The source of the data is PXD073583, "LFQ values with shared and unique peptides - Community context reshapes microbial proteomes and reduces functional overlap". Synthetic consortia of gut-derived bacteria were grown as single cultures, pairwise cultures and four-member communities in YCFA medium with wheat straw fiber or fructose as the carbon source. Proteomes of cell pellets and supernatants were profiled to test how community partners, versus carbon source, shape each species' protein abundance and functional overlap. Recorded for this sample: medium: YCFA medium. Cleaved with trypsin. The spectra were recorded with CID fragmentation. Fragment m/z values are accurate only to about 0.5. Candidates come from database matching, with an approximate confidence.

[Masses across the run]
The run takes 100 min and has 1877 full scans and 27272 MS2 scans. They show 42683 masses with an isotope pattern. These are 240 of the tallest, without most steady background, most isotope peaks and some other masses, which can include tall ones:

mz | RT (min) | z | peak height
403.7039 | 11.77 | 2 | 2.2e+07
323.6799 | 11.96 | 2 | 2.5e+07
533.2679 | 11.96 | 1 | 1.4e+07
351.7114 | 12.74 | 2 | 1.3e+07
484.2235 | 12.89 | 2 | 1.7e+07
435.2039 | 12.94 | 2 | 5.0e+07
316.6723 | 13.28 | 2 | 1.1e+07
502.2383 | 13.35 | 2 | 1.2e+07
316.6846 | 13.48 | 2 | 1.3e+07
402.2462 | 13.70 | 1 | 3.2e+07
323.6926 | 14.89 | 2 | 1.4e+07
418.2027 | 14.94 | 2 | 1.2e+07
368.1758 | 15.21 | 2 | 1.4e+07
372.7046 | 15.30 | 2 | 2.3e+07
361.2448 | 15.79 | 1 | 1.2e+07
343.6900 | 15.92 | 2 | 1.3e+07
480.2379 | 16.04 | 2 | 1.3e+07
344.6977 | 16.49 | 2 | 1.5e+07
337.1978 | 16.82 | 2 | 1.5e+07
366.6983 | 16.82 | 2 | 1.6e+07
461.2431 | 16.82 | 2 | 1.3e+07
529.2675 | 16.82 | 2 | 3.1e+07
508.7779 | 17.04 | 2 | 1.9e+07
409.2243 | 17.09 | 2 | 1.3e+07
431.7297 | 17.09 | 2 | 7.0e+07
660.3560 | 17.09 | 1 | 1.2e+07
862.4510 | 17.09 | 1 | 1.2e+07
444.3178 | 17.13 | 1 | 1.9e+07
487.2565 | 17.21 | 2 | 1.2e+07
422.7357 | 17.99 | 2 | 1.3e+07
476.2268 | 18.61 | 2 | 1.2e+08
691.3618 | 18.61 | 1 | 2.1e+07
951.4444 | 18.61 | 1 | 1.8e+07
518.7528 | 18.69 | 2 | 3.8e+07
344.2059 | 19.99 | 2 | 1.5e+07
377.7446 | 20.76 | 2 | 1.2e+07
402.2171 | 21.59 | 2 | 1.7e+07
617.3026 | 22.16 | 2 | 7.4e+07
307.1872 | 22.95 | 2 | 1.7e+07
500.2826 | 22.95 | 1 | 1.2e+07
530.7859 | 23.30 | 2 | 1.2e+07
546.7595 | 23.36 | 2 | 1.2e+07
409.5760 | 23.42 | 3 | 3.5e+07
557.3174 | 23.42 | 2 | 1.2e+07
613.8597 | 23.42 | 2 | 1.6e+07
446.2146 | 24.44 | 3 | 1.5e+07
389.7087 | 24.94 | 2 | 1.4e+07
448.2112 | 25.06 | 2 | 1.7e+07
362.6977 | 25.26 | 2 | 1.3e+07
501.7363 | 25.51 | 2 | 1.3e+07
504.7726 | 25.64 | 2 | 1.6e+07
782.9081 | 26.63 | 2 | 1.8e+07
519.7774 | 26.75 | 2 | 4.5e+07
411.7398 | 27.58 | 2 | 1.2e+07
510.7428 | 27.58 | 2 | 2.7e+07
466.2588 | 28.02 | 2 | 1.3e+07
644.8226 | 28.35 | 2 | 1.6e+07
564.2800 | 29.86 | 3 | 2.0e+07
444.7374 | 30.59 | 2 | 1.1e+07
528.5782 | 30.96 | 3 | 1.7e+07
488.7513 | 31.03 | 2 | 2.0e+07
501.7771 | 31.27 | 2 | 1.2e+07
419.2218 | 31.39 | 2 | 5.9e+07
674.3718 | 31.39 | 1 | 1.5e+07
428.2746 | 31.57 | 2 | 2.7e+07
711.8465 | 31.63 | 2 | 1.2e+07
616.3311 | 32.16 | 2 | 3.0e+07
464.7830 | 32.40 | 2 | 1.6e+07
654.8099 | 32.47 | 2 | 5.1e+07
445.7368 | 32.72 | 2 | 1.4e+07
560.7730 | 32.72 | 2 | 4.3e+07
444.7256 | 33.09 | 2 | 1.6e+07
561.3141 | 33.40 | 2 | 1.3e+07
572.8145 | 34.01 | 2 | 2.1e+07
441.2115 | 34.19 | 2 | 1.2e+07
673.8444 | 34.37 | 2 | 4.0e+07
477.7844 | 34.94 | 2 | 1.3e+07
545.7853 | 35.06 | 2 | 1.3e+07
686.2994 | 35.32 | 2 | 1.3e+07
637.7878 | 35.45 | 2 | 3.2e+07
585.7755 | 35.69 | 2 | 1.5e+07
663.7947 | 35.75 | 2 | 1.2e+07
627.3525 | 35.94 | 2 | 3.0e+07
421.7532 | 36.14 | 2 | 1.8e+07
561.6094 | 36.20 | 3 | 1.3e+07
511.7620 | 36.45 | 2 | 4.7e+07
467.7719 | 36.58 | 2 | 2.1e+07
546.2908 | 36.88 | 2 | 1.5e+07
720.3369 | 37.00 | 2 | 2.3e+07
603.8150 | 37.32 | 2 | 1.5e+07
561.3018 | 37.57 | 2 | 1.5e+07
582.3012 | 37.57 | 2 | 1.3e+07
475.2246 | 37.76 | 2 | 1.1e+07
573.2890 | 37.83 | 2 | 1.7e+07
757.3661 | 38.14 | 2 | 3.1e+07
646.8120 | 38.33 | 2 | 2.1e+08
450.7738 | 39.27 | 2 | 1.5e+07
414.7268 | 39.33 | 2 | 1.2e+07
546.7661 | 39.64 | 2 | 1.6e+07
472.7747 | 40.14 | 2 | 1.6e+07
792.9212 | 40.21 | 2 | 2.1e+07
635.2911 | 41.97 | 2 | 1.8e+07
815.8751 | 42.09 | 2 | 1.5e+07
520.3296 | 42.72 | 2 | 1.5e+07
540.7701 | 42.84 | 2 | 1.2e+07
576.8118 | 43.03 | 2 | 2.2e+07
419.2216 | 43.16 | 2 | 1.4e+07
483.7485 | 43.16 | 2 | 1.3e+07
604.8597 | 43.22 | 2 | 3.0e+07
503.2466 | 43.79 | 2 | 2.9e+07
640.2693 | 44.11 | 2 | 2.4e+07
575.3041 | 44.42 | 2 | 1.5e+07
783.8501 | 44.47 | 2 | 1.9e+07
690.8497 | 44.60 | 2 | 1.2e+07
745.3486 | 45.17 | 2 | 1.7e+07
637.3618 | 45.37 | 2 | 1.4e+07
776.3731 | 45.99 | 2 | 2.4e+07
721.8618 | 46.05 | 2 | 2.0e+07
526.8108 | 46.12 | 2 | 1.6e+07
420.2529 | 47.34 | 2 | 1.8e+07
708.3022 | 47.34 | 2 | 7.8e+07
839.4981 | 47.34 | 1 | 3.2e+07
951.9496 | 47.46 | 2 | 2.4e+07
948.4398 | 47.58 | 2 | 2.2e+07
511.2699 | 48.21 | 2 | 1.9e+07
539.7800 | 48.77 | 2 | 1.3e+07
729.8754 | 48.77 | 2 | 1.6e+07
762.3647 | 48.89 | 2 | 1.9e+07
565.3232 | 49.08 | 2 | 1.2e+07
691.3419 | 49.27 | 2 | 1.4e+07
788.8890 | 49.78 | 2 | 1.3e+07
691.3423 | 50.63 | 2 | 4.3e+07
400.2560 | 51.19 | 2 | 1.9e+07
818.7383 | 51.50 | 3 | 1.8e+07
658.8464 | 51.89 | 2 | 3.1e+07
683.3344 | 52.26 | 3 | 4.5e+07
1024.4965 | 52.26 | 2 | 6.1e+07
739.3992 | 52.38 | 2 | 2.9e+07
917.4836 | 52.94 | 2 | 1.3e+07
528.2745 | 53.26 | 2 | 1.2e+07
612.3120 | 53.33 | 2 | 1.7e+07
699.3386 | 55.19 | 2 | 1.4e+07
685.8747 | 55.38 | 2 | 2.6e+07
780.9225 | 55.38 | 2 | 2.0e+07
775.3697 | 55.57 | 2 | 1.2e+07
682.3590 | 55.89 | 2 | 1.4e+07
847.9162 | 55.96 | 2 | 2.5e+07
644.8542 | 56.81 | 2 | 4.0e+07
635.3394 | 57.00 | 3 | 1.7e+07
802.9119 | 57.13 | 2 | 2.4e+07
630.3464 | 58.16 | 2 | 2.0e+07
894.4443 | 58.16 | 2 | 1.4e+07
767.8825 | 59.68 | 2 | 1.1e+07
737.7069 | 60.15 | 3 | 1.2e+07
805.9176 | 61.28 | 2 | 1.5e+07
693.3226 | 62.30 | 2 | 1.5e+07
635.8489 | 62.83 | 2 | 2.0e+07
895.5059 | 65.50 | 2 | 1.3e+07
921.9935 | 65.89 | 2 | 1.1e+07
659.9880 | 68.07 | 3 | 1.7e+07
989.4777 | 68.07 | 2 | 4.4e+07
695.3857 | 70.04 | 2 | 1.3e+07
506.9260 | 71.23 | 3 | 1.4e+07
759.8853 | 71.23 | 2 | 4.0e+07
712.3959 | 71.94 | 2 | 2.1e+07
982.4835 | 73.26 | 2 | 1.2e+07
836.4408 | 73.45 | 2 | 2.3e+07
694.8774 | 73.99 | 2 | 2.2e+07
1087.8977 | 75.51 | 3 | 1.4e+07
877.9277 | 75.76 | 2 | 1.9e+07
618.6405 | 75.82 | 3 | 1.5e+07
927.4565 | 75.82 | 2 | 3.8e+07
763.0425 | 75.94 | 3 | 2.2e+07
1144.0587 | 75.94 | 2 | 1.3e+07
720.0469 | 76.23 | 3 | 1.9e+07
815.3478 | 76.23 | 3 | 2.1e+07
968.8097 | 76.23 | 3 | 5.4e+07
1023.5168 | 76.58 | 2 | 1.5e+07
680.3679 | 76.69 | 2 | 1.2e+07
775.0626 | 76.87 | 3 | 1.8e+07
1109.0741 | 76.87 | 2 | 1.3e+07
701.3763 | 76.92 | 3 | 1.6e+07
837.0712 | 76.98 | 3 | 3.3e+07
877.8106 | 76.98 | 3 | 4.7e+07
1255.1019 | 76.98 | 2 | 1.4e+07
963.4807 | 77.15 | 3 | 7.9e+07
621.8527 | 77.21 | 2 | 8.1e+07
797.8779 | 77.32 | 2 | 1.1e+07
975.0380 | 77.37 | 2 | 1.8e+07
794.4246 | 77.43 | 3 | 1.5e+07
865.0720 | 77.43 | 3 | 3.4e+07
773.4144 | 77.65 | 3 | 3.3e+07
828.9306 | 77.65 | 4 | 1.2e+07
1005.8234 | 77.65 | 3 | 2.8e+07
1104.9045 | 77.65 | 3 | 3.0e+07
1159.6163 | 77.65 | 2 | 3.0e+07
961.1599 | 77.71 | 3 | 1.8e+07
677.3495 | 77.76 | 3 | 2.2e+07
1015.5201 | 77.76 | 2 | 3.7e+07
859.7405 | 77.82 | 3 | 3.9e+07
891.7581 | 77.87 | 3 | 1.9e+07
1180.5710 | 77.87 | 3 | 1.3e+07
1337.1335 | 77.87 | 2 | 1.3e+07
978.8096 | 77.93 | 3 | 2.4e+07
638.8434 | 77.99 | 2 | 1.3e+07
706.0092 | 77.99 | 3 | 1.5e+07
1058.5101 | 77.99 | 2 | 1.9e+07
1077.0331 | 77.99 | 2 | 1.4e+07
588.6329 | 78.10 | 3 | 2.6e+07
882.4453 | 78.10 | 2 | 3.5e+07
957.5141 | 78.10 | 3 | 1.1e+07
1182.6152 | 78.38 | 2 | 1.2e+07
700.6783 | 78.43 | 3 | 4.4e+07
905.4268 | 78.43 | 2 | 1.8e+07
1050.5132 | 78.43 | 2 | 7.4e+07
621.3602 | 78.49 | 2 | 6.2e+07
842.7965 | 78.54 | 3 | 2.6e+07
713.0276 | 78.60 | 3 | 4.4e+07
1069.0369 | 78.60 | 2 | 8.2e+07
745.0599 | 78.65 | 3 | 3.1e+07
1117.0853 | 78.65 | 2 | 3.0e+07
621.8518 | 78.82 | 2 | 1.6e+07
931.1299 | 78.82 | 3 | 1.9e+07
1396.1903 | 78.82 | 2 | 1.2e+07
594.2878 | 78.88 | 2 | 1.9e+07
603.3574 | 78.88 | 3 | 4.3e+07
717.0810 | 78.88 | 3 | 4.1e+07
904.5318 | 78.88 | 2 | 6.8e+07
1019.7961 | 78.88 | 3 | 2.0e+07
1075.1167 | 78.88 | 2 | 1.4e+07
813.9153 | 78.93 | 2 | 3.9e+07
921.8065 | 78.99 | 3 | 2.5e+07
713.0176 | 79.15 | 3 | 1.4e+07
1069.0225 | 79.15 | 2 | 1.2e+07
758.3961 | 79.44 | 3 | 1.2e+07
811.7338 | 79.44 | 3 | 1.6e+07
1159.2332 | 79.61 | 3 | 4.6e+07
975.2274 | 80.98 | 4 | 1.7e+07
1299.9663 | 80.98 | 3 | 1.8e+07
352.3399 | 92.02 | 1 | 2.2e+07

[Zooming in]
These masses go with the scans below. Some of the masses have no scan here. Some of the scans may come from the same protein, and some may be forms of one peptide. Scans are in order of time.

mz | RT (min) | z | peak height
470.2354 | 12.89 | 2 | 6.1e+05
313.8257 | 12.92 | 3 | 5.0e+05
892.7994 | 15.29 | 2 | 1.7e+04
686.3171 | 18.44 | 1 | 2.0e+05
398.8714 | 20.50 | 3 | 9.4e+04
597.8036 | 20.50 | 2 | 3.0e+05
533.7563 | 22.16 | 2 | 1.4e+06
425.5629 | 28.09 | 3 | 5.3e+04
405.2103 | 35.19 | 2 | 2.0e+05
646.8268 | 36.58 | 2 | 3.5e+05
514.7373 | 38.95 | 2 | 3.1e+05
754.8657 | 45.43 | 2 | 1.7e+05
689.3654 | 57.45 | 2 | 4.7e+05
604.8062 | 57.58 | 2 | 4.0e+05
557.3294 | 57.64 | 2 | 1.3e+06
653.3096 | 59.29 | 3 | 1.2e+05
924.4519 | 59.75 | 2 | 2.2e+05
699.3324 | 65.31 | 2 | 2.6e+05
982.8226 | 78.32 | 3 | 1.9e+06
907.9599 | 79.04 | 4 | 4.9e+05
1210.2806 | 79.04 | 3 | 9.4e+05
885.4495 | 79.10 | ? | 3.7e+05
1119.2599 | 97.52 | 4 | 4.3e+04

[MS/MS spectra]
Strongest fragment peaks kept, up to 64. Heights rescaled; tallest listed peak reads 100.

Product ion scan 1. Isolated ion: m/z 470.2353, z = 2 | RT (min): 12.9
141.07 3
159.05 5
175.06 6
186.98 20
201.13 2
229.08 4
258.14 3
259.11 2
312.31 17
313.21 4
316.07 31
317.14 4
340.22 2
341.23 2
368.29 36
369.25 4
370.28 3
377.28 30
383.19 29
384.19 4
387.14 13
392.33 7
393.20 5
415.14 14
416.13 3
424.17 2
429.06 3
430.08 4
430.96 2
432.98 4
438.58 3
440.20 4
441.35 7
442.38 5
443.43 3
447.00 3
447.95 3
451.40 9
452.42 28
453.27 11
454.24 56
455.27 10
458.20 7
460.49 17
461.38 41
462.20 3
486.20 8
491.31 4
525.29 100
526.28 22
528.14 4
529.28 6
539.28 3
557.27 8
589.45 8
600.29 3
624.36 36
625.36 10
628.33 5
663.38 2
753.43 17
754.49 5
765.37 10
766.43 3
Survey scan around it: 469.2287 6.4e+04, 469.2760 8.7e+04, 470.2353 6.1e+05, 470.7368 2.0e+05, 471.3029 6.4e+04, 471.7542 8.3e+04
Assignments: 159.05 is a2; 175.06 is y1; 186.98 is b2; 312.31 is y2; 316.07 is b3; 368.29 is y7-H2O(2+); 377.28 is y7(2+); 383.19 is y3; 384.19 is y3 M+1; 387.14 is a4; 415.14 is b4; 416.13 is b4 M+1; 454.24 is y4; 455.27 is y4 M+1; 458.20 is a5; 461.38 is prec-H2O(2+); 486.20 is b5; 525.29 is y5; 526.28 is y5 M+1; 529.28 is a6; 539.28 is b6-H2O; 557.27 is b6; 600.29 is a7; 624.36 is y6; 625.36 is y6 M+1; 628.33 is b7; 753.43 is y7; 754.49 is y7 M+1; 765.37 is b8; 766.43 is b8 M+1
Peptide: GEEVAAAHR
Estimated confidence: 99%
From: Ribosomal protein L11 methyltransferase (prmA, A0A1M5Z904, Butyrivibrio fibrisolvens)

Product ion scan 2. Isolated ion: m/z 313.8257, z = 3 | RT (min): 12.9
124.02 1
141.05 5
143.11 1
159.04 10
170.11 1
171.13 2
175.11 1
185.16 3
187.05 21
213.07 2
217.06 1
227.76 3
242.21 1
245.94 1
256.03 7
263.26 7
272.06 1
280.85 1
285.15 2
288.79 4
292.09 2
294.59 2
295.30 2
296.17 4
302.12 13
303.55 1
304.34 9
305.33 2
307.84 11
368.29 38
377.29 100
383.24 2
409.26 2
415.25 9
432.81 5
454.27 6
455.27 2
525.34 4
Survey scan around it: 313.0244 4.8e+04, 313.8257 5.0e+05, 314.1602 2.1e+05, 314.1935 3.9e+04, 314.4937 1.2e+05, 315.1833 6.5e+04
Same neutral mass as scan 1, in a different charge state and at about the same time. Shared peaks include scan 1's b2, b4, y4, y5 and y7(2+).
Assignments: 159.04 is a2 or b3(2+); 187.05 is b2; 227.76 is y4(2+); 263.26 is y5(2+); 304.34 is y6-NH3(2+); 307.84 is prec-H2O(3+); 368.29 is y7-H2O(2+); 377.29 is y7(2+); 415.25 is b4; 454.27 is y4; 455.27 is y4 M+1; 525.34 is y5
Peptide: GEEVAAAHR
Estimated confidence: 99%
From: Ribosomal protein L11 methyltransferase (prmA, A0A1M5Z904, Butyrivibrio fibrisolvens)

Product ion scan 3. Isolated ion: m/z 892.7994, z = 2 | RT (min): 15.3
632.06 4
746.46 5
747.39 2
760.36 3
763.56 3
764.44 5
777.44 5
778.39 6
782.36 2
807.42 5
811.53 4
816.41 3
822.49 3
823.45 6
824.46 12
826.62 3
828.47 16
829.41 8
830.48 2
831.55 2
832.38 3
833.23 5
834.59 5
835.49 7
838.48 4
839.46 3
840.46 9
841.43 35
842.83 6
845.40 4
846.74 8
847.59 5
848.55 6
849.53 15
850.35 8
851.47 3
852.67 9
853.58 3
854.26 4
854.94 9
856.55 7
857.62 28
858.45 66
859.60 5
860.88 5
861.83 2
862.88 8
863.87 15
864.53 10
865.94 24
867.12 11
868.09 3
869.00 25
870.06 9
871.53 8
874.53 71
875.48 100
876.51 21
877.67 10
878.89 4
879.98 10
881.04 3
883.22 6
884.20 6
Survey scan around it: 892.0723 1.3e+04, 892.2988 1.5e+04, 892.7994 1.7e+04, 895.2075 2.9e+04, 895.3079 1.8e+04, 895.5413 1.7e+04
Assignments: no ion series assigned
Peptide: unassigned

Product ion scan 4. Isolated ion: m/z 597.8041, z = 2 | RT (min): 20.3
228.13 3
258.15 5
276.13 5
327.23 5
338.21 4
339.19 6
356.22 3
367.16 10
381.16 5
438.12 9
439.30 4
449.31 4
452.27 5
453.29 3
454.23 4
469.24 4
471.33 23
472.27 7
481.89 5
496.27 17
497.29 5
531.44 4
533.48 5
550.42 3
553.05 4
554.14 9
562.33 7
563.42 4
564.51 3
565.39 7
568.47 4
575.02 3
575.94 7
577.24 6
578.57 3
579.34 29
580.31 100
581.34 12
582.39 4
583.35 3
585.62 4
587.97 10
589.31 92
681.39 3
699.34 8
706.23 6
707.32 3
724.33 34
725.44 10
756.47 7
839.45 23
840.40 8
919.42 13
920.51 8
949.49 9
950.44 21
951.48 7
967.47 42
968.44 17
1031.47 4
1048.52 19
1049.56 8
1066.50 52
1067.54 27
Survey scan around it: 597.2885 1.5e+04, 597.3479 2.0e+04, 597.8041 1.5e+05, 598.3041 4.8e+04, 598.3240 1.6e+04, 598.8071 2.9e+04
Assignments: 228.13 is b2; 258.15 is y2-H2O; 276.13 is y2; 338.21 is b3-H2O; 339.19 is b3-NH3; 356.22 is b3; 454.23 is b4-NH3; 471.33 is b4; 472.27 is b4 M+1; 496.27 is y4; 497.29 is y4 M+1; 577.24 is y5-H2O; 681.39 is b6-H2O; 699.34 is b6; 724.33 is y6; 725.44 is y6 M+1; 756.47 is b7; 839.45 is y7; 840.40 is y7 M+1; 919.42 is b8; 920.51 is b8 M+1; 949.49 is y8-H2O; 950.44 is y8-NH3; 951.48 is y8-NH3 M+1; 967.47 is y8; 968.44 is y8 M+1; 1031.47 is b9-NH3; 1048.52 is b9; 1049.56 is b9 M+1; 1066.50 is y9; 1067.54 is y9 M+1
Peptide: KVQDEVGYEK
Estimated confidence: 99%
From: Ribosomal protein L11 methyltransferase (prmA, A0A1M5Z904, Butyrivibrio fibrisolvens)

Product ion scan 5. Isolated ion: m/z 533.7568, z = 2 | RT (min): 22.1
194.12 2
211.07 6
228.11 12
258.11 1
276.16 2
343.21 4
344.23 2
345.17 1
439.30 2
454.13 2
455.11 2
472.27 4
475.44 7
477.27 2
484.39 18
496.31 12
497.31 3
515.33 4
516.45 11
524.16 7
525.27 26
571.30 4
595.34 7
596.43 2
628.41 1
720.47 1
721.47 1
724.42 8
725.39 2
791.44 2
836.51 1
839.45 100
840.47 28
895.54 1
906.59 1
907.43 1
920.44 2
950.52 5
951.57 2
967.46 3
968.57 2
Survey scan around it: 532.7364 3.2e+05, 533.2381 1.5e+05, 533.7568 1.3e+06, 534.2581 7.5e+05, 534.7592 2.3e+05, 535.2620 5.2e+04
Relative to scan 4, this peptide measures about 128.09 Da lighter. Shared peaks include that scan's y2, y4, y6, y7 and y8. Moved by the same mass: scan 4's b3 to 228.11 (b2 here), b4 to 343.21 (b3 here), b6 to 571.30 (b5 here), b8 to 791.44 (b7 here), b9 to 920.44 (b8 here).
Assignments: 211.07 is b2-NH3; 228.11 is b2; 276.16 is y2; 343.21 is b3; 439.30 is y3; 454.13 is b4-H2O; 472.27 is b4; 475.44 is y8-H2O(2+); 484.39 is y8(2+); 496.31 is y4; 497.31 is y4 M+1; 571.30 is b5; 595.34 is y5; 596.43 is y5 M+1; 724.42 is y6; 725.39 is y6 M+1; 791.44 is b7; 839.45 is y7; 840.47 is y7 M+1; 920.44 is b8; 950.52 is y8-NH3; 951.57 is y8-NH3 M+1; 967.46 is y8; 968.57 is y8 M+1
Peptide: VQDEVGYEK
Estimated confidence: 99%
From: Ribosomal protein L11 methyltransferase (prmA, A0A1M5Z904, Butyrivibrio fibrisolvens)

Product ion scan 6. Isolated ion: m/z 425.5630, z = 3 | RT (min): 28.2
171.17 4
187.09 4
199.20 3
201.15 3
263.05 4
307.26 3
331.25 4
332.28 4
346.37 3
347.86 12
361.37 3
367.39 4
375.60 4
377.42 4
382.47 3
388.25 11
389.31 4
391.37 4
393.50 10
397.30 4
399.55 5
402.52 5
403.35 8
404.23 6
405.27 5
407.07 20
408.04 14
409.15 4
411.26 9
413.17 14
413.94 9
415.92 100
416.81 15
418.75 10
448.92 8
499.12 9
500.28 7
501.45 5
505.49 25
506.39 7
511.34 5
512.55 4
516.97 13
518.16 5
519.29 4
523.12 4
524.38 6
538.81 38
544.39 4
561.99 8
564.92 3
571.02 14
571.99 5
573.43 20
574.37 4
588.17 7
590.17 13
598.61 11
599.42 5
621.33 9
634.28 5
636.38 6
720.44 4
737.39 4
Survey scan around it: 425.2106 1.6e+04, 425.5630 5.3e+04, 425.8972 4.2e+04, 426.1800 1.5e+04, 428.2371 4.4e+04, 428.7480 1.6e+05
Assignments: 201.15 is b2; 397.30 is y3; 499.12 is b5; 573.43 is y10(2+)
Peptide: EAGKIYDTIHK
Estimated confidence: 35%
From: Phosphoribosylformylglycinamidine synthase (EUBHAL_02745, C0EZ87, Anaerobutyricum hallii), if the peptide is right

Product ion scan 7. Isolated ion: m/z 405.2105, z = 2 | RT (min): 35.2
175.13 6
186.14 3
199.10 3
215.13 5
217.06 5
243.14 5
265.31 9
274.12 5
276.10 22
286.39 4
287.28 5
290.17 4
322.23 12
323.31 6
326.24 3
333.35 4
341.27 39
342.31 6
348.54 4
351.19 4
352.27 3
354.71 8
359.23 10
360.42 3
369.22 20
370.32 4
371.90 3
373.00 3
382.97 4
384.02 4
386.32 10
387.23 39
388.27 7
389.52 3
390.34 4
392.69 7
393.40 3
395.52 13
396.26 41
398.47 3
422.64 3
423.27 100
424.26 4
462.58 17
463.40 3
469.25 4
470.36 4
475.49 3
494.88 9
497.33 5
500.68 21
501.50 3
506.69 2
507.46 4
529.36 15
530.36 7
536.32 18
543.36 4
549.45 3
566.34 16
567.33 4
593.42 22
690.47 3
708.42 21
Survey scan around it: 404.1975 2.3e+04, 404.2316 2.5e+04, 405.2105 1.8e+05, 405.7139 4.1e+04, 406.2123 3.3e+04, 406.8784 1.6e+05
Assignments: 175.13 is y1; 199.10 is b2-H2O; 217.06 is b2; 274.12 is b3; 322.23 is y2; 354.71 is y6(2+); 359.23 is a4; 369.22 is b4-H2O; 370.32 is b4-H2O M+1; 387.23 is b4; 388.27 is b4 M+1; 396.26 is prec-H2O(2+); 423.27 is y3; 424.26 is y3 M+1; 536.32 is y4; 593.42 is y5; 690.47 is y6-H2O; 708.42 is y6
Peptide: TN[Deamidated]GITFR
Estimated confidence: 99%
From: Alpha-1,4 glucan phosphorylase (SAMN02745229_03472, A0A1M6D8T3, Butyrivibrio fibrisolvens)

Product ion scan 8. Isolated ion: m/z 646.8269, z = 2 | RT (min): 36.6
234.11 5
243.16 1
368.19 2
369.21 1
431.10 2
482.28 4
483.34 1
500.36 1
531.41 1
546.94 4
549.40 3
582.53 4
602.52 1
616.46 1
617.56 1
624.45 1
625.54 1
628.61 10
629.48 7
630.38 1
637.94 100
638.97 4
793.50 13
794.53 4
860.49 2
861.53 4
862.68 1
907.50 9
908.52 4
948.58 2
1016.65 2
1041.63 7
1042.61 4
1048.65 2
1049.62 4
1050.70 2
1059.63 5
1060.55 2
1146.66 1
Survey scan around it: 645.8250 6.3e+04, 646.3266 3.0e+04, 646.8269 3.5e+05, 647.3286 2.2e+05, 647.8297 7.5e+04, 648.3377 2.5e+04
Assignments: 234.11 is y2; 368.19 is b4-H2O; 482.28 is b5-H2O; 500.36 is b5; 546.94 is y10(2+); 549.40 is y5; 637.94 is prec-H2O(2+); 793.50 is y7; 794.53 is y7 M+1; 907.50 is y8; 908.52 is y8 M+1; 1041.63 is b10-H2O; 1059.63 is b10; 1060.55 is b10 M+1; 1146.66 is b11
Peptide: AQ[Deamidated]GKNPFSLDSK
Estimated confidence: 80%
Alternatives: AQGKN[Deamidated]PFSLDSK (15%)
The peaks do not settle the modification site.
From: Pyruvate-flavodoxin oxidoreductase (MELS_2044, G0VLR3, Megasphaera elsdenii)

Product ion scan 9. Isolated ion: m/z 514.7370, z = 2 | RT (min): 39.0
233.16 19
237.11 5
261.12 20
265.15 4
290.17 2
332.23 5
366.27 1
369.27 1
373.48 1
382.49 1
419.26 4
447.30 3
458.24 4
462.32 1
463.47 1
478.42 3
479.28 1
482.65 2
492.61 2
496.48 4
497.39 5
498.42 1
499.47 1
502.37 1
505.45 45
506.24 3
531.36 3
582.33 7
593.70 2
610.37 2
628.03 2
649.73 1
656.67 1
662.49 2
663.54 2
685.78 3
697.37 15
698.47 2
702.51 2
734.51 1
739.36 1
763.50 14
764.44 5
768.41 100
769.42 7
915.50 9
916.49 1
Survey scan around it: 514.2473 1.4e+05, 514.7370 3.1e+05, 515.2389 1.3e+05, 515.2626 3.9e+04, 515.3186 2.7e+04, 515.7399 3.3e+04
Assignments: 233.16 is a2; 261.12 is b2; 332.23 is b3; 419.26 is y3; 447.30 is b4; 458.24 is y7(2+); 505.45 is prec-H2O(2+); 697.37 is y5; 698.47 is y5 M+1; 768.41 is y6; 769.42 is y6 M+1; 915.50 is y7; 916.49 is y7 M+1
Peptide: IFADYEDR
Estimated confidence: 99%
From: Alpha-1,4 glucan phosphorylase (SAMN02745229_03472, A0A1M6D8T3, Butyrivibrio fibrisolvens)

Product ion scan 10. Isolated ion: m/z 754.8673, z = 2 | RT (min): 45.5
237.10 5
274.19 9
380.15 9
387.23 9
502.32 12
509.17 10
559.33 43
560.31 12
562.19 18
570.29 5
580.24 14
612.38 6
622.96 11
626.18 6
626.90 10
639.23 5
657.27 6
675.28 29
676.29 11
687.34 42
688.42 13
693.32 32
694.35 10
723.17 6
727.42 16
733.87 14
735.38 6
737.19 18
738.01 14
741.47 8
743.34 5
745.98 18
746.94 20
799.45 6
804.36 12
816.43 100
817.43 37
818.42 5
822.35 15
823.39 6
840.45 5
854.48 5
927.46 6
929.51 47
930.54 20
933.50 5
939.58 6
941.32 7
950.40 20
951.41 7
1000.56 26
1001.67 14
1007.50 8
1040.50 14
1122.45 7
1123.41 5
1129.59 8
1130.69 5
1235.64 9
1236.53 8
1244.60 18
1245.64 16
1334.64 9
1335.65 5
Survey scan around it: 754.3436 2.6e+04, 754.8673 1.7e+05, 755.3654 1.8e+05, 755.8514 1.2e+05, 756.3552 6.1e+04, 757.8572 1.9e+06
Assignments: 237.10 is a2; 274.19 is y2; 380.15 is b3; 387.23 is y3; 502.32 is y4; 509.17 is b4; 559.33 is y5; 560.31 is y5 M+1; 562.19 is b5-H2O; 580.24 is b5; 622.96 is y11(2+); 675.28 is b6-H2O; 676.29 is b6-H2O M+1; 687.34 is y6; 688.42 is y6 M+1; 693.32 is b6; 694.35 is b6 M+1; 745.98 is prec-H2O(2+); 799.45 is y7-NH3; 804.36 is b7-H2O; 816.43 is y7; 817.43 is y7 M+1; 822.35 is b7; 823.39 is b7 M+1; 929.51 is y8; 930.54 is y8 M+1; 933.50 is b8-NH3; 950.40 is b8; 951.41 is b8 M+1; 1000.56 is y9; 1001.67 is y9 M+1; 1007.50 is b9; 1122.45 is b10; 1123.41 is b10 M+1; 1129.59 is y10; 1130.69 is y10 M+1; 1235.64 is b11; 1236.53 is b11 M+1; 1244.60 is y11; 1245.64 is y11 M+1; 1334.64 is b12; 1335.65 is b12 M+1
Peptide: TYDEAIEQGDIVR
Estimated confidence: 99%
From: Carboxylic ester hydrolase (SAMN02745229_01238, A0A1M5X219, Butyrivibrio fibrisolvens)

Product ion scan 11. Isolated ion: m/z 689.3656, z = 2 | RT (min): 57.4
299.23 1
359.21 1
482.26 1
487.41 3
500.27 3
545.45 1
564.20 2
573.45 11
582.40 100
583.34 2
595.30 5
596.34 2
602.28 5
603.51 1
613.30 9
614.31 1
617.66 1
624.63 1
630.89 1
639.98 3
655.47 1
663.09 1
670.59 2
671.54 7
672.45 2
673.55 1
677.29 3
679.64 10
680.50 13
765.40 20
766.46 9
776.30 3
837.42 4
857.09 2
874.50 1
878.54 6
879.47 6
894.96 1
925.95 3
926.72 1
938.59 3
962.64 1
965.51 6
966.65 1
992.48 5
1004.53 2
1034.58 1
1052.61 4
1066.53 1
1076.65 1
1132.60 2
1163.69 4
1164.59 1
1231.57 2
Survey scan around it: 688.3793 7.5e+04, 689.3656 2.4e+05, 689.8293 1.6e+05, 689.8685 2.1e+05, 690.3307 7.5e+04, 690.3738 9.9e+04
Assignments: 487.41 is y4; 500.27 is b5; 573.45 is y10-H2O(2+); 582.40 is y10(2+); 595.30 is b6-H2O; 596.34 is b6-H2O M+1; 602.28 is y5; 613.30 is b6; 614.31 is b6 M+1; 639.98 is y11(2+); 680.50 is prec-H2O(2+); 765.40 is y6; 766.46 is y6 M+1; 776.30 is b7; 878.54 is y7; 965.51 is y8; 966.65 is y8 M+1; 1004.53 is b9; 1163.69 is y10; 1164.59 is y10 M+1
Peptide: VDPTSIYDIQVK
Estimated confidence: 99%
From: Alpha-1,4 glucan phosphorylase (SAMN02745229_03472, A0A1M6D8T3, Butyrivibrio fibrisolvens)

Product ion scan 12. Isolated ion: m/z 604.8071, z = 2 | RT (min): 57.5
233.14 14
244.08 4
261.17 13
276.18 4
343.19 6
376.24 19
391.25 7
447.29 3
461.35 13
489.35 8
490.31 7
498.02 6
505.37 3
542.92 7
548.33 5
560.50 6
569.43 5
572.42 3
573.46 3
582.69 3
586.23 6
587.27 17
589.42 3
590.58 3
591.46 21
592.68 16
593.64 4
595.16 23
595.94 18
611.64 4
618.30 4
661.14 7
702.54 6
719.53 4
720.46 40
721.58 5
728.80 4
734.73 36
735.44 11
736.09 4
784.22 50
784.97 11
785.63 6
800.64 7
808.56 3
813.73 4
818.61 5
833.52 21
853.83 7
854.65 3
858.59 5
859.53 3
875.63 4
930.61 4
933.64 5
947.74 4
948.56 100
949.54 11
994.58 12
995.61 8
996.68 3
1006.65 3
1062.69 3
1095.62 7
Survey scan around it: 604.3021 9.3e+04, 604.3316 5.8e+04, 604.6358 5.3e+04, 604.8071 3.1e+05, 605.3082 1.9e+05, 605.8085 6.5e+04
Assignments: 233.14 is a2; 261.17 is b2; 276.18 is y2; 376.24 is b3; 391.25 is y3; 461.35 is a4; 489.35 is b4; 490.31 is y4; 548.33 is y9(2+); 573.46 is y5-H2O; 591.46 is y5; 719.53 is b6; 720.46 is y6; 721.58 is y6 M+1; 818.61 is b7; 833.52 is y7; 930.61 is y8-H2O; 933.64 is b8; 948.56 is y8; 949.54 is y8 M+1; 1062.69 is b9; 1095.62 is y9
Peptide: LFDIETVDEK
Estimated confidence: 99%
From: Alpha-1,4 glucan phosphorylase (SAMN02745229_03472, A0A1M6D8T3, Butyrivibrio fibrisolvens)

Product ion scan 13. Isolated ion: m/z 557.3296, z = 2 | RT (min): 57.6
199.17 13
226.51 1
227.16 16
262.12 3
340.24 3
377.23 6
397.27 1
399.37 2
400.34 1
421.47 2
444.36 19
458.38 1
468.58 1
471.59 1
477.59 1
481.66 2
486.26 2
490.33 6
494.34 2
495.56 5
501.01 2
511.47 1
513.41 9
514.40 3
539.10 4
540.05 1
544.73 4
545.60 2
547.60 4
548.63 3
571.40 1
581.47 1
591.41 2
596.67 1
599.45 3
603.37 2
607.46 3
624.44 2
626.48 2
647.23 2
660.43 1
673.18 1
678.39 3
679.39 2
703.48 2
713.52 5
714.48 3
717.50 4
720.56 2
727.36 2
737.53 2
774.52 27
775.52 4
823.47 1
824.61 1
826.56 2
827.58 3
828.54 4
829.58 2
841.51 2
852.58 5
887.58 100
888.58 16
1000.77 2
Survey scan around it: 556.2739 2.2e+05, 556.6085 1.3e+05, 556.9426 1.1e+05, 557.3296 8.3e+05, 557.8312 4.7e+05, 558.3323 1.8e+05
Assignments: 199.17 is a2; 227.16 is b2; 262.12 is y2; 340.24 is b3; 377.23 is y3; 444.36 is y8(2+); 490.33 is y4; 607.46 is b6-NH3; 624.44 is b6; 717.50 is y6; 720.56 is b7-NH3; 737.53 is b7; 774.52 is y7; 775.52 is y7 M+1; 852.58 is b8; 887.58 is y8; 888.58 is y8 M+1
Peptide: LIIGNIIDDK
Estimated confidence: 99%
From: Ribosomal protein L11 methyltransferase (prmA, A0A1M5Z904, Butyrivibrio fibrisolvens)

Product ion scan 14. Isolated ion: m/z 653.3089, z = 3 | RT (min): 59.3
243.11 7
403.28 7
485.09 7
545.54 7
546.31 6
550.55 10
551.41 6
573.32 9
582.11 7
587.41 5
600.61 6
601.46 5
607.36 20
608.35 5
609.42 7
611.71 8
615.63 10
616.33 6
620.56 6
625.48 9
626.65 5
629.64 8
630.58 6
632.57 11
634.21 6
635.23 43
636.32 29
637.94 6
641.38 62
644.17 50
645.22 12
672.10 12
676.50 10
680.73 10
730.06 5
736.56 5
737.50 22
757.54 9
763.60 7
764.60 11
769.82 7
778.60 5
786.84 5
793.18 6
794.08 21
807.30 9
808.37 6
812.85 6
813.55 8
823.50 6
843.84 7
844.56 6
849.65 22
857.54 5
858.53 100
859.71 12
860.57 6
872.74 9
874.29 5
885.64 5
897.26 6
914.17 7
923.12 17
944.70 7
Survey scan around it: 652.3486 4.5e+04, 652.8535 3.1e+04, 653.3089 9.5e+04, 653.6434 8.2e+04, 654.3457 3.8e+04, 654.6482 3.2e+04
Assignments: 243.11 is b2; 403.28 is y3; 550.55 is y4; 607.36 is y5; 608.35 is y5 M+1; 611.71 is b10(2+); 616.33 is y10(2+); 676.50 is b11(2+); 680.73 is y11(2+); 737.50 is y12(2+); 794.08 is y13(2+); 858.53 is y14(2+); 923.12 is y15(2+)
Peptide: LEELLEHENDEGFLDR
Estimated confidence: 99%
From: Alpha-1,4 glucan phosphorylase (SAMN02745229_03472, A0A1M6D8T3, Butyrivibrio fibrisolvens)

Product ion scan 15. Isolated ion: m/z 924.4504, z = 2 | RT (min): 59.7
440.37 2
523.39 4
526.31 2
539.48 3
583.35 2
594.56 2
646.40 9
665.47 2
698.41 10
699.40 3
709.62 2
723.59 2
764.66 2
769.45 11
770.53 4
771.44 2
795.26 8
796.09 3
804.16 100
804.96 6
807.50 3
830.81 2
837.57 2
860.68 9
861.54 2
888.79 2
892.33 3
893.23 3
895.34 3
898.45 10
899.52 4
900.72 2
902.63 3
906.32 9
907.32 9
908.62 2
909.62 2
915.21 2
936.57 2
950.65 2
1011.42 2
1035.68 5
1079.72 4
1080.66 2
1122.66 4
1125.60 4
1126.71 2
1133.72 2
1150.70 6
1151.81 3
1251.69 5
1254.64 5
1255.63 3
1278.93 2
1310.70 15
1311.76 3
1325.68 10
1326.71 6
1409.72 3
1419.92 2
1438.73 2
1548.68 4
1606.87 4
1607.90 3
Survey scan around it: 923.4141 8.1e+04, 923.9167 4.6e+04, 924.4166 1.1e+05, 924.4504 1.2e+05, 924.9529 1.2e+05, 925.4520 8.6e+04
Assignments: 523.39 is b6; 526.31 is y4; 583.35 is y5; 594.56 is b7; 698.41 is y6; 699.40 is y6 M+1; 769.45 is y7; 770.53 is y7 M+1; 804.16 is y15(2+); 837.57 is b9; 860.68 is y16(2+); 898.45 is y8; 899.52 is y8 M+1; 950.65 is b10; 1079.72 is b11; 1080.66 is b11 M+1; 1122.66 is a12; 1125.60 is y10; 1126.71 is y10 M+1; 1133.72 is b12-NH3; 1150.70 is b12; 1151.81 is b12 M+1; 1254.64 is y11; 1255.63 is y11 M+1; 1325.68 is y12; 1326.71 is y12 M+1; 1438.73 is y13; 1606.87 is y15; 1607.90 is y15 M+1
Peptide: GAIPAIAENLEAN[Deamidated]GYTDK
Estimated confidence: 98%
From: Ribosomal protein L11 methyltransferase (prmA, A0A1M5Z904, Butyrivibrio fibrisolvens)

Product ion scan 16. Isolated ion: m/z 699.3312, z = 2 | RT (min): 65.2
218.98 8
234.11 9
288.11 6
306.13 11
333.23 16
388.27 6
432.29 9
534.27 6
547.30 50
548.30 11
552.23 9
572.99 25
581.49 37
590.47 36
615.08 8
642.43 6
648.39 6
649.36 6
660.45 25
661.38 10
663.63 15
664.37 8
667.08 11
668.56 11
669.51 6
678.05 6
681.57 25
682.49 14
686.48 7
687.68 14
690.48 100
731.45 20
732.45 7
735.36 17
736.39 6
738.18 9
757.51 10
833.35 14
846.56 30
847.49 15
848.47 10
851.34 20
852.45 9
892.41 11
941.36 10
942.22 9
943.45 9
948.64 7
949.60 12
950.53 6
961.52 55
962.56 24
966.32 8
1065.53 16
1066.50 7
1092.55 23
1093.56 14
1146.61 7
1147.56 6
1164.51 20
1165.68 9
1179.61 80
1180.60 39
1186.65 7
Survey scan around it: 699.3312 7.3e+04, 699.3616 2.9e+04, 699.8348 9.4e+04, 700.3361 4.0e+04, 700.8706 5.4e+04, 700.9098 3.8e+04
Assignments: 234.11 is y2; 288.11 is b3-H2O; 306.13 is b3; 333.23 is y3; 432.29 is y4; 534.27 is b5-H2O; 547.30 is y5; 548.30 is y5 M+1; 552.23 is b5; 581.49 is y11-H2O(2+); 590.47 is y11(2+); 642.43 is y6-H2O; 649.36 is b6-H2O; 660.45 is y6; 661.38 is y6 M+1; 690.48 is prec-H2O(2+); 731.45 is y7; 732.45 is y7 M+1; 738.18 is b7; 833.35 is b8-H2O; 846.56 is y8; 847.49 is y8 M+1; 851.34 is b8; 852.45 is b8 M+1; 961.52 is y9; 962.56 is y9 M+1; 966.32 is b9; 1065.53 is b10; 1066.50 is b10 M+1; 1092.55 is y10; 1093.56 is y10 M+1; 1146.61 is b11-H2O; 1164.51 is b11; 1165.68 is b11 M+1; 1179.61 is y11; 1180.60 is y11 M+1
Peptide: AFSMDDAIDVVSK
Estimated confidence: 99%
From: Alpha-1,4 glucan phosphorylase (SAMN02745229_03472, A0A1M6D8T3, Butyrivibrio fibrisolvens)

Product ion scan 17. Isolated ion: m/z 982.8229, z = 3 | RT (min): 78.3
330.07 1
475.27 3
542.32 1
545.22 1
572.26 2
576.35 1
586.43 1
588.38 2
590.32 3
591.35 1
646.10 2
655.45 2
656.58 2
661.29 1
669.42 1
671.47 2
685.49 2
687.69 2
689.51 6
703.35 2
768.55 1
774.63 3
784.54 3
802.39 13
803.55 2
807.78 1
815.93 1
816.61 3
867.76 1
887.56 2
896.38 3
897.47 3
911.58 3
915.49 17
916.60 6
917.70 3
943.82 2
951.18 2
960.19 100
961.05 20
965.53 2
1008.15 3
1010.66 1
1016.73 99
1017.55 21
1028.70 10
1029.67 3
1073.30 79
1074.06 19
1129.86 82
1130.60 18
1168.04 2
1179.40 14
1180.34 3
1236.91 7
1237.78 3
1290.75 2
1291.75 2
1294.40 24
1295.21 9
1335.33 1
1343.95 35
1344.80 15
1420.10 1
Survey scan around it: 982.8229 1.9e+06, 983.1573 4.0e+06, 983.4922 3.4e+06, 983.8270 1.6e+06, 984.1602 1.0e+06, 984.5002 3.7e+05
Assignments: 475.27 is b4; 572.26 is b5-H2O; 590.32 is b5; 646.10 is y11(2+); 689.51 is b6; 784.54 is b7-H2O; 802.39 is b7; 803.55 is b7 M+1; 887.56 is a8; 896.38 is y23(3+); 911.58 is y15(2+); 915.49 is b8; 916.60 is b8 M+1; 951.18 is y16-H2O(2+); 960.19 is y16(2+); 1016.73 is y17(2+); 1028.70 is b9; 1029.67 is b9 M+1; 1073.30 is y18(2+); 1129.86 is y19(2+); 1179.40 is y20(2+); 1236.91 is y21(2+); 1290.75 is y11; 1291.75 is y11 M+1; 1294.40 is y22(2+); 1343.95 is y23(2+)
Peptide: FIVDDVLIIPSWEEPSEEDLEKTDK
Estimated confidence: 99%
From: Ribosomal protein L11 methyltransferase (prmA, A0A1M5Z904, Butyrivibrio fibrisolvens)

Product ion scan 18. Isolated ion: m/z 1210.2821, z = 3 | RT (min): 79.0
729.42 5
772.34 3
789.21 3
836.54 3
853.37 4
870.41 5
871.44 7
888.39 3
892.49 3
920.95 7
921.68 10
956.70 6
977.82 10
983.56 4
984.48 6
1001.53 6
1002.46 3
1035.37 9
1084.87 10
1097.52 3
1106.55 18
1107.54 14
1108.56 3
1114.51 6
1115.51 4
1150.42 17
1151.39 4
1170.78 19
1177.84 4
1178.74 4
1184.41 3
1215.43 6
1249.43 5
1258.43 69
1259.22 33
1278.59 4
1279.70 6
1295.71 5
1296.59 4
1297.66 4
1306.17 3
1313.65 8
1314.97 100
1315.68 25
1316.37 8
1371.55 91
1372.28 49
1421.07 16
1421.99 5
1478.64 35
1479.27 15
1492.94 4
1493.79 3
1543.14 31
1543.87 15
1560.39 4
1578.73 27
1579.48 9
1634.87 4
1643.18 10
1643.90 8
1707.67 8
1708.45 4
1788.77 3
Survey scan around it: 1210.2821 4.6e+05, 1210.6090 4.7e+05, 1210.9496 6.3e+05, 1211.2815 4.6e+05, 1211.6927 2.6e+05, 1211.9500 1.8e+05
Assignments: 729.42 is y7; 772.34 is b7-NH3; 789.21 is b7; 870.41 is b8-H2O; 888.39 is b8; 892.49 is y17(2+); 920.95 is y18(2+); 956.70 is y9; 977.82 is y19(2+); 984.48 is b9-NH3; 1001.53 is b9; 1002.46 is b9 M+1; 1035.37 is y20(2+); 1084.87 is y21(2+); 1097.52 is b10-NH3; 1114.51 is b10; 1115.51 is b10 M+1; 1150.42 is y22(2+); 1170.78 is y33-H2O(3+); 1258.43 is y24(2+); 1279.70 is b24(2+); 1295.71 is y12-H2O; 1296.59 is y12-H2O M+1; 1313.65 is y12; 1314.97 is y25(2+); 1371.55 is y26(2+); 1421.07 is y27(2+); 1478.64 is y28(2+); 1543.14 is y29(2+); 1578.73 is y30(2+); 1643.18 is y31(2+); 1788.77 is b16
Peptide: TNEEAEDVIISEMVDIGLTGAQIEDKVPLTAAEK
Estimated confidence: 99%
From: Ribosomal protein L11 methyltransferase (prmA, A0A1M5Z904, Butyrivibrio fibrisolvens)

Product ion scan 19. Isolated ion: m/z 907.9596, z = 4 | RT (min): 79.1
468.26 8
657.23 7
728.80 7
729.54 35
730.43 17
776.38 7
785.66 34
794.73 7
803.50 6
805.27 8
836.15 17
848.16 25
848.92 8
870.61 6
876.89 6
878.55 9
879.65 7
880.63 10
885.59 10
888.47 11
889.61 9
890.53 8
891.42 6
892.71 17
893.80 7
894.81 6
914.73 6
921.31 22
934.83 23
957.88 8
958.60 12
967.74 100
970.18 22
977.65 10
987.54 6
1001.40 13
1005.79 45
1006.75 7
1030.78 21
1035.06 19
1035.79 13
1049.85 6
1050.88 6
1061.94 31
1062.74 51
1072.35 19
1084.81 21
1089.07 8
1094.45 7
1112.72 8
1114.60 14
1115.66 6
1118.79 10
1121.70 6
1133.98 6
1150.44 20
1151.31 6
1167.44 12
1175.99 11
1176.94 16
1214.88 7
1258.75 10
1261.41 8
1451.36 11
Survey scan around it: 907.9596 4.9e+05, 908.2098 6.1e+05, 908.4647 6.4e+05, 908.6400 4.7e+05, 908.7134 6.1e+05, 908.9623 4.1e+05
The same neutral mass as scan 18, at another charge and at about the same time. The peaks in common include scan 18's b10, y7, y17(2+), y18(2+), y19(2+), y20(2+), y21(2+) and y22(2+).
Assignments: 729.54 is y7; 730.43 is y7 M+1; 785.66 is y15(2+); 836.15 is y16(2+); 888.47 is b8; 892.71 is y17(2+); 921.31 is y18(2+); 977.65 is y19(2+); 1001.40 is b9; 1030.78 is b19(2+); 1035.06 is y20(2+); 1084.81 is y21(2+); 1114.60 is b10; 1115.66 is b10 M+1; 1150.44 is y22(2+); 1176.94 is y33(3+); 1214.88 is y23(2+)
Peptide: TNEEAEDVIISEMVDIGLTGAQIEDKVPLTAAEK
Estimated confidence: 90%
From: Ribosomal protein L11 methyltransferase (prmA, A0A1M5Z904, Butyrivibrio fibrisolvens)

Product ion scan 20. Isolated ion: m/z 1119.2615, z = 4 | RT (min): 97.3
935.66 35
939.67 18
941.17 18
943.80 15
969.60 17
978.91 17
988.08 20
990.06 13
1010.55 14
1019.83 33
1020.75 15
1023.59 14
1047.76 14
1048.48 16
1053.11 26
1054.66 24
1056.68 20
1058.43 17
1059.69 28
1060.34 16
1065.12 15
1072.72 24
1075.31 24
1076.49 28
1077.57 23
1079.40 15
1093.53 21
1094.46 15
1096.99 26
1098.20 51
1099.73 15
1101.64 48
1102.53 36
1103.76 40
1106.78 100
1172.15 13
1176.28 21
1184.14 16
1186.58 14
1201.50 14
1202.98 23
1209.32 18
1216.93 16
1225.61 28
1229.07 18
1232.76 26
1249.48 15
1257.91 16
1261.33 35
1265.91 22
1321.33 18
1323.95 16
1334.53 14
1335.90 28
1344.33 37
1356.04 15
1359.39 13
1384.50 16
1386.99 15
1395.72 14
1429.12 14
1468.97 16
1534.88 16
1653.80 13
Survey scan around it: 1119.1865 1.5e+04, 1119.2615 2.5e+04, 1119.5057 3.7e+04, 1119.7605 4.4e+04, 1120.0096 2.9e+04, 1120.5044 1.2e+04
Assignments: no ion series assigned
Peptide: not identified

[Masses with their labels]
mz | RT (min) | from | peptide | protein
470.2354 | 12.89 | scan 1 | GEEVAAAHR | prmA
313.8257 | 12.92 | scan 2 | GEEVAAAHR | prmA
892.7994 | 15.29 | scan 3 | unlabelled | -
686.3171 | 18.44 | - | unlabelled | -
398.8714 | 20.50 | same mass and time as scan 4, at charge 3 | KVQDEVGYEK | prmA
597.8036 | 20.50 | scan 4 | KVQDEVGYEK | prmA
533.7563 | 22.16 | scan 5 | VQDEVGYEK | prmA
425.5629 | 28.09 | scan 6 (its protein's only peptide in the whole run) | EAGKIYDTIHK (only a guess) | Phosphoribosylformylglycinamidine synthase (C0EZ87), if the peptide is right (rests on one peptide)
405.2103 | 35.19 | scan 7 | TN[Deamidated]GITFR | Alpha-1,4 glucan phosphorylase (A0A1M6D8T3)
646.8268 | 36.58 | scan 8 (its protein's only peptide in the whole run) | AQ[Deamidated]GKNPFSLDSK (site uncertain) | Pyruvate-flavodoxin oxidoreductase (G0VLR3) (rests on one peptide)
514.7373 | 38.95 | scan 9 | IFADYEDR | Alpha-1,4 glucan phosphorylase (A0A1M6D8T3)
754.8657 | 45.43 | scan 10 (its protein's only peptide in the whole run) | TYDEAIEQGDIVR | Carboxylic ester hydrolase (A0A1M5X219) (rests on one peptide)
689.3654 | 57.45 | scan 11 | VDPTSIYDIQVK | Alpha-1,4 glucan phosphorylase (A0A1M6D8T3)
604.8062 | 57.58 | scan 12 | LFDIETVDEK | Alpha-1,4 glucan phosphorylase (A0A1M6D8T3)
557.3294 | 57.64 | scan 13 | LIIGNIIDDK | prmA
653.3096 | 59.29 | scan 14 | LEELLEHENDEGFLDR | Alpha-1,4 glucan phosphorylase (A0A1M6D8T3)
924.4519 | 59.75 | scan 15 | GAIPAIAENLEAN[Deamidated]GYTDK | prmA
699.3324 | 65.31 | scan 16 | AFSMDDAIDVVSK | Alpha-1,4 glucan phosphorylase (A0A1M6D8T3)
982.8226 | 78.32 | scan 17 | FIVDDVLIIPSWEEPSEEDLEKTDK | prmA
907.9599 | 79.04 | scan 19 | TNEEAEDVIISEMVDIGLTGAQIEDKVPLTAAEK | prmA
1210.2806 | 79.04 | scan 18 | TNEEAEDVIISEMVDIGLTGAQIEDKVPLTAAEK | prmA
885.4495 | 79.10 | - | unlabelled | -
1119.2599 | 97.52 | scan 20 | unlabelled | -

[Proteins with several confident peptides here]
- Scans 1, 2, 4, 5, 13, 15, 17, 18 and 19: 7 peptides of Ribosomal protein L11 methyltransferase (prmA, A0A1M5Z904, Butyrivibrio fibrisolvens). These scans cover residues 10-43, 157-181, 246-263, 267-286 and 326-334 of its 357 residues.
- Scans 7, 9, 11, 12, 14 and 16: 6 peptides of Alpha-1,4 glucan phosphorylase (SAMN02745229_03472, A0A1M6D8T3, Butyrivibrio fibrisolvens). These scans cover residues 206-215, 307-319, 421-427, 456-471, 495-506 and 726-733 of its 770 residues.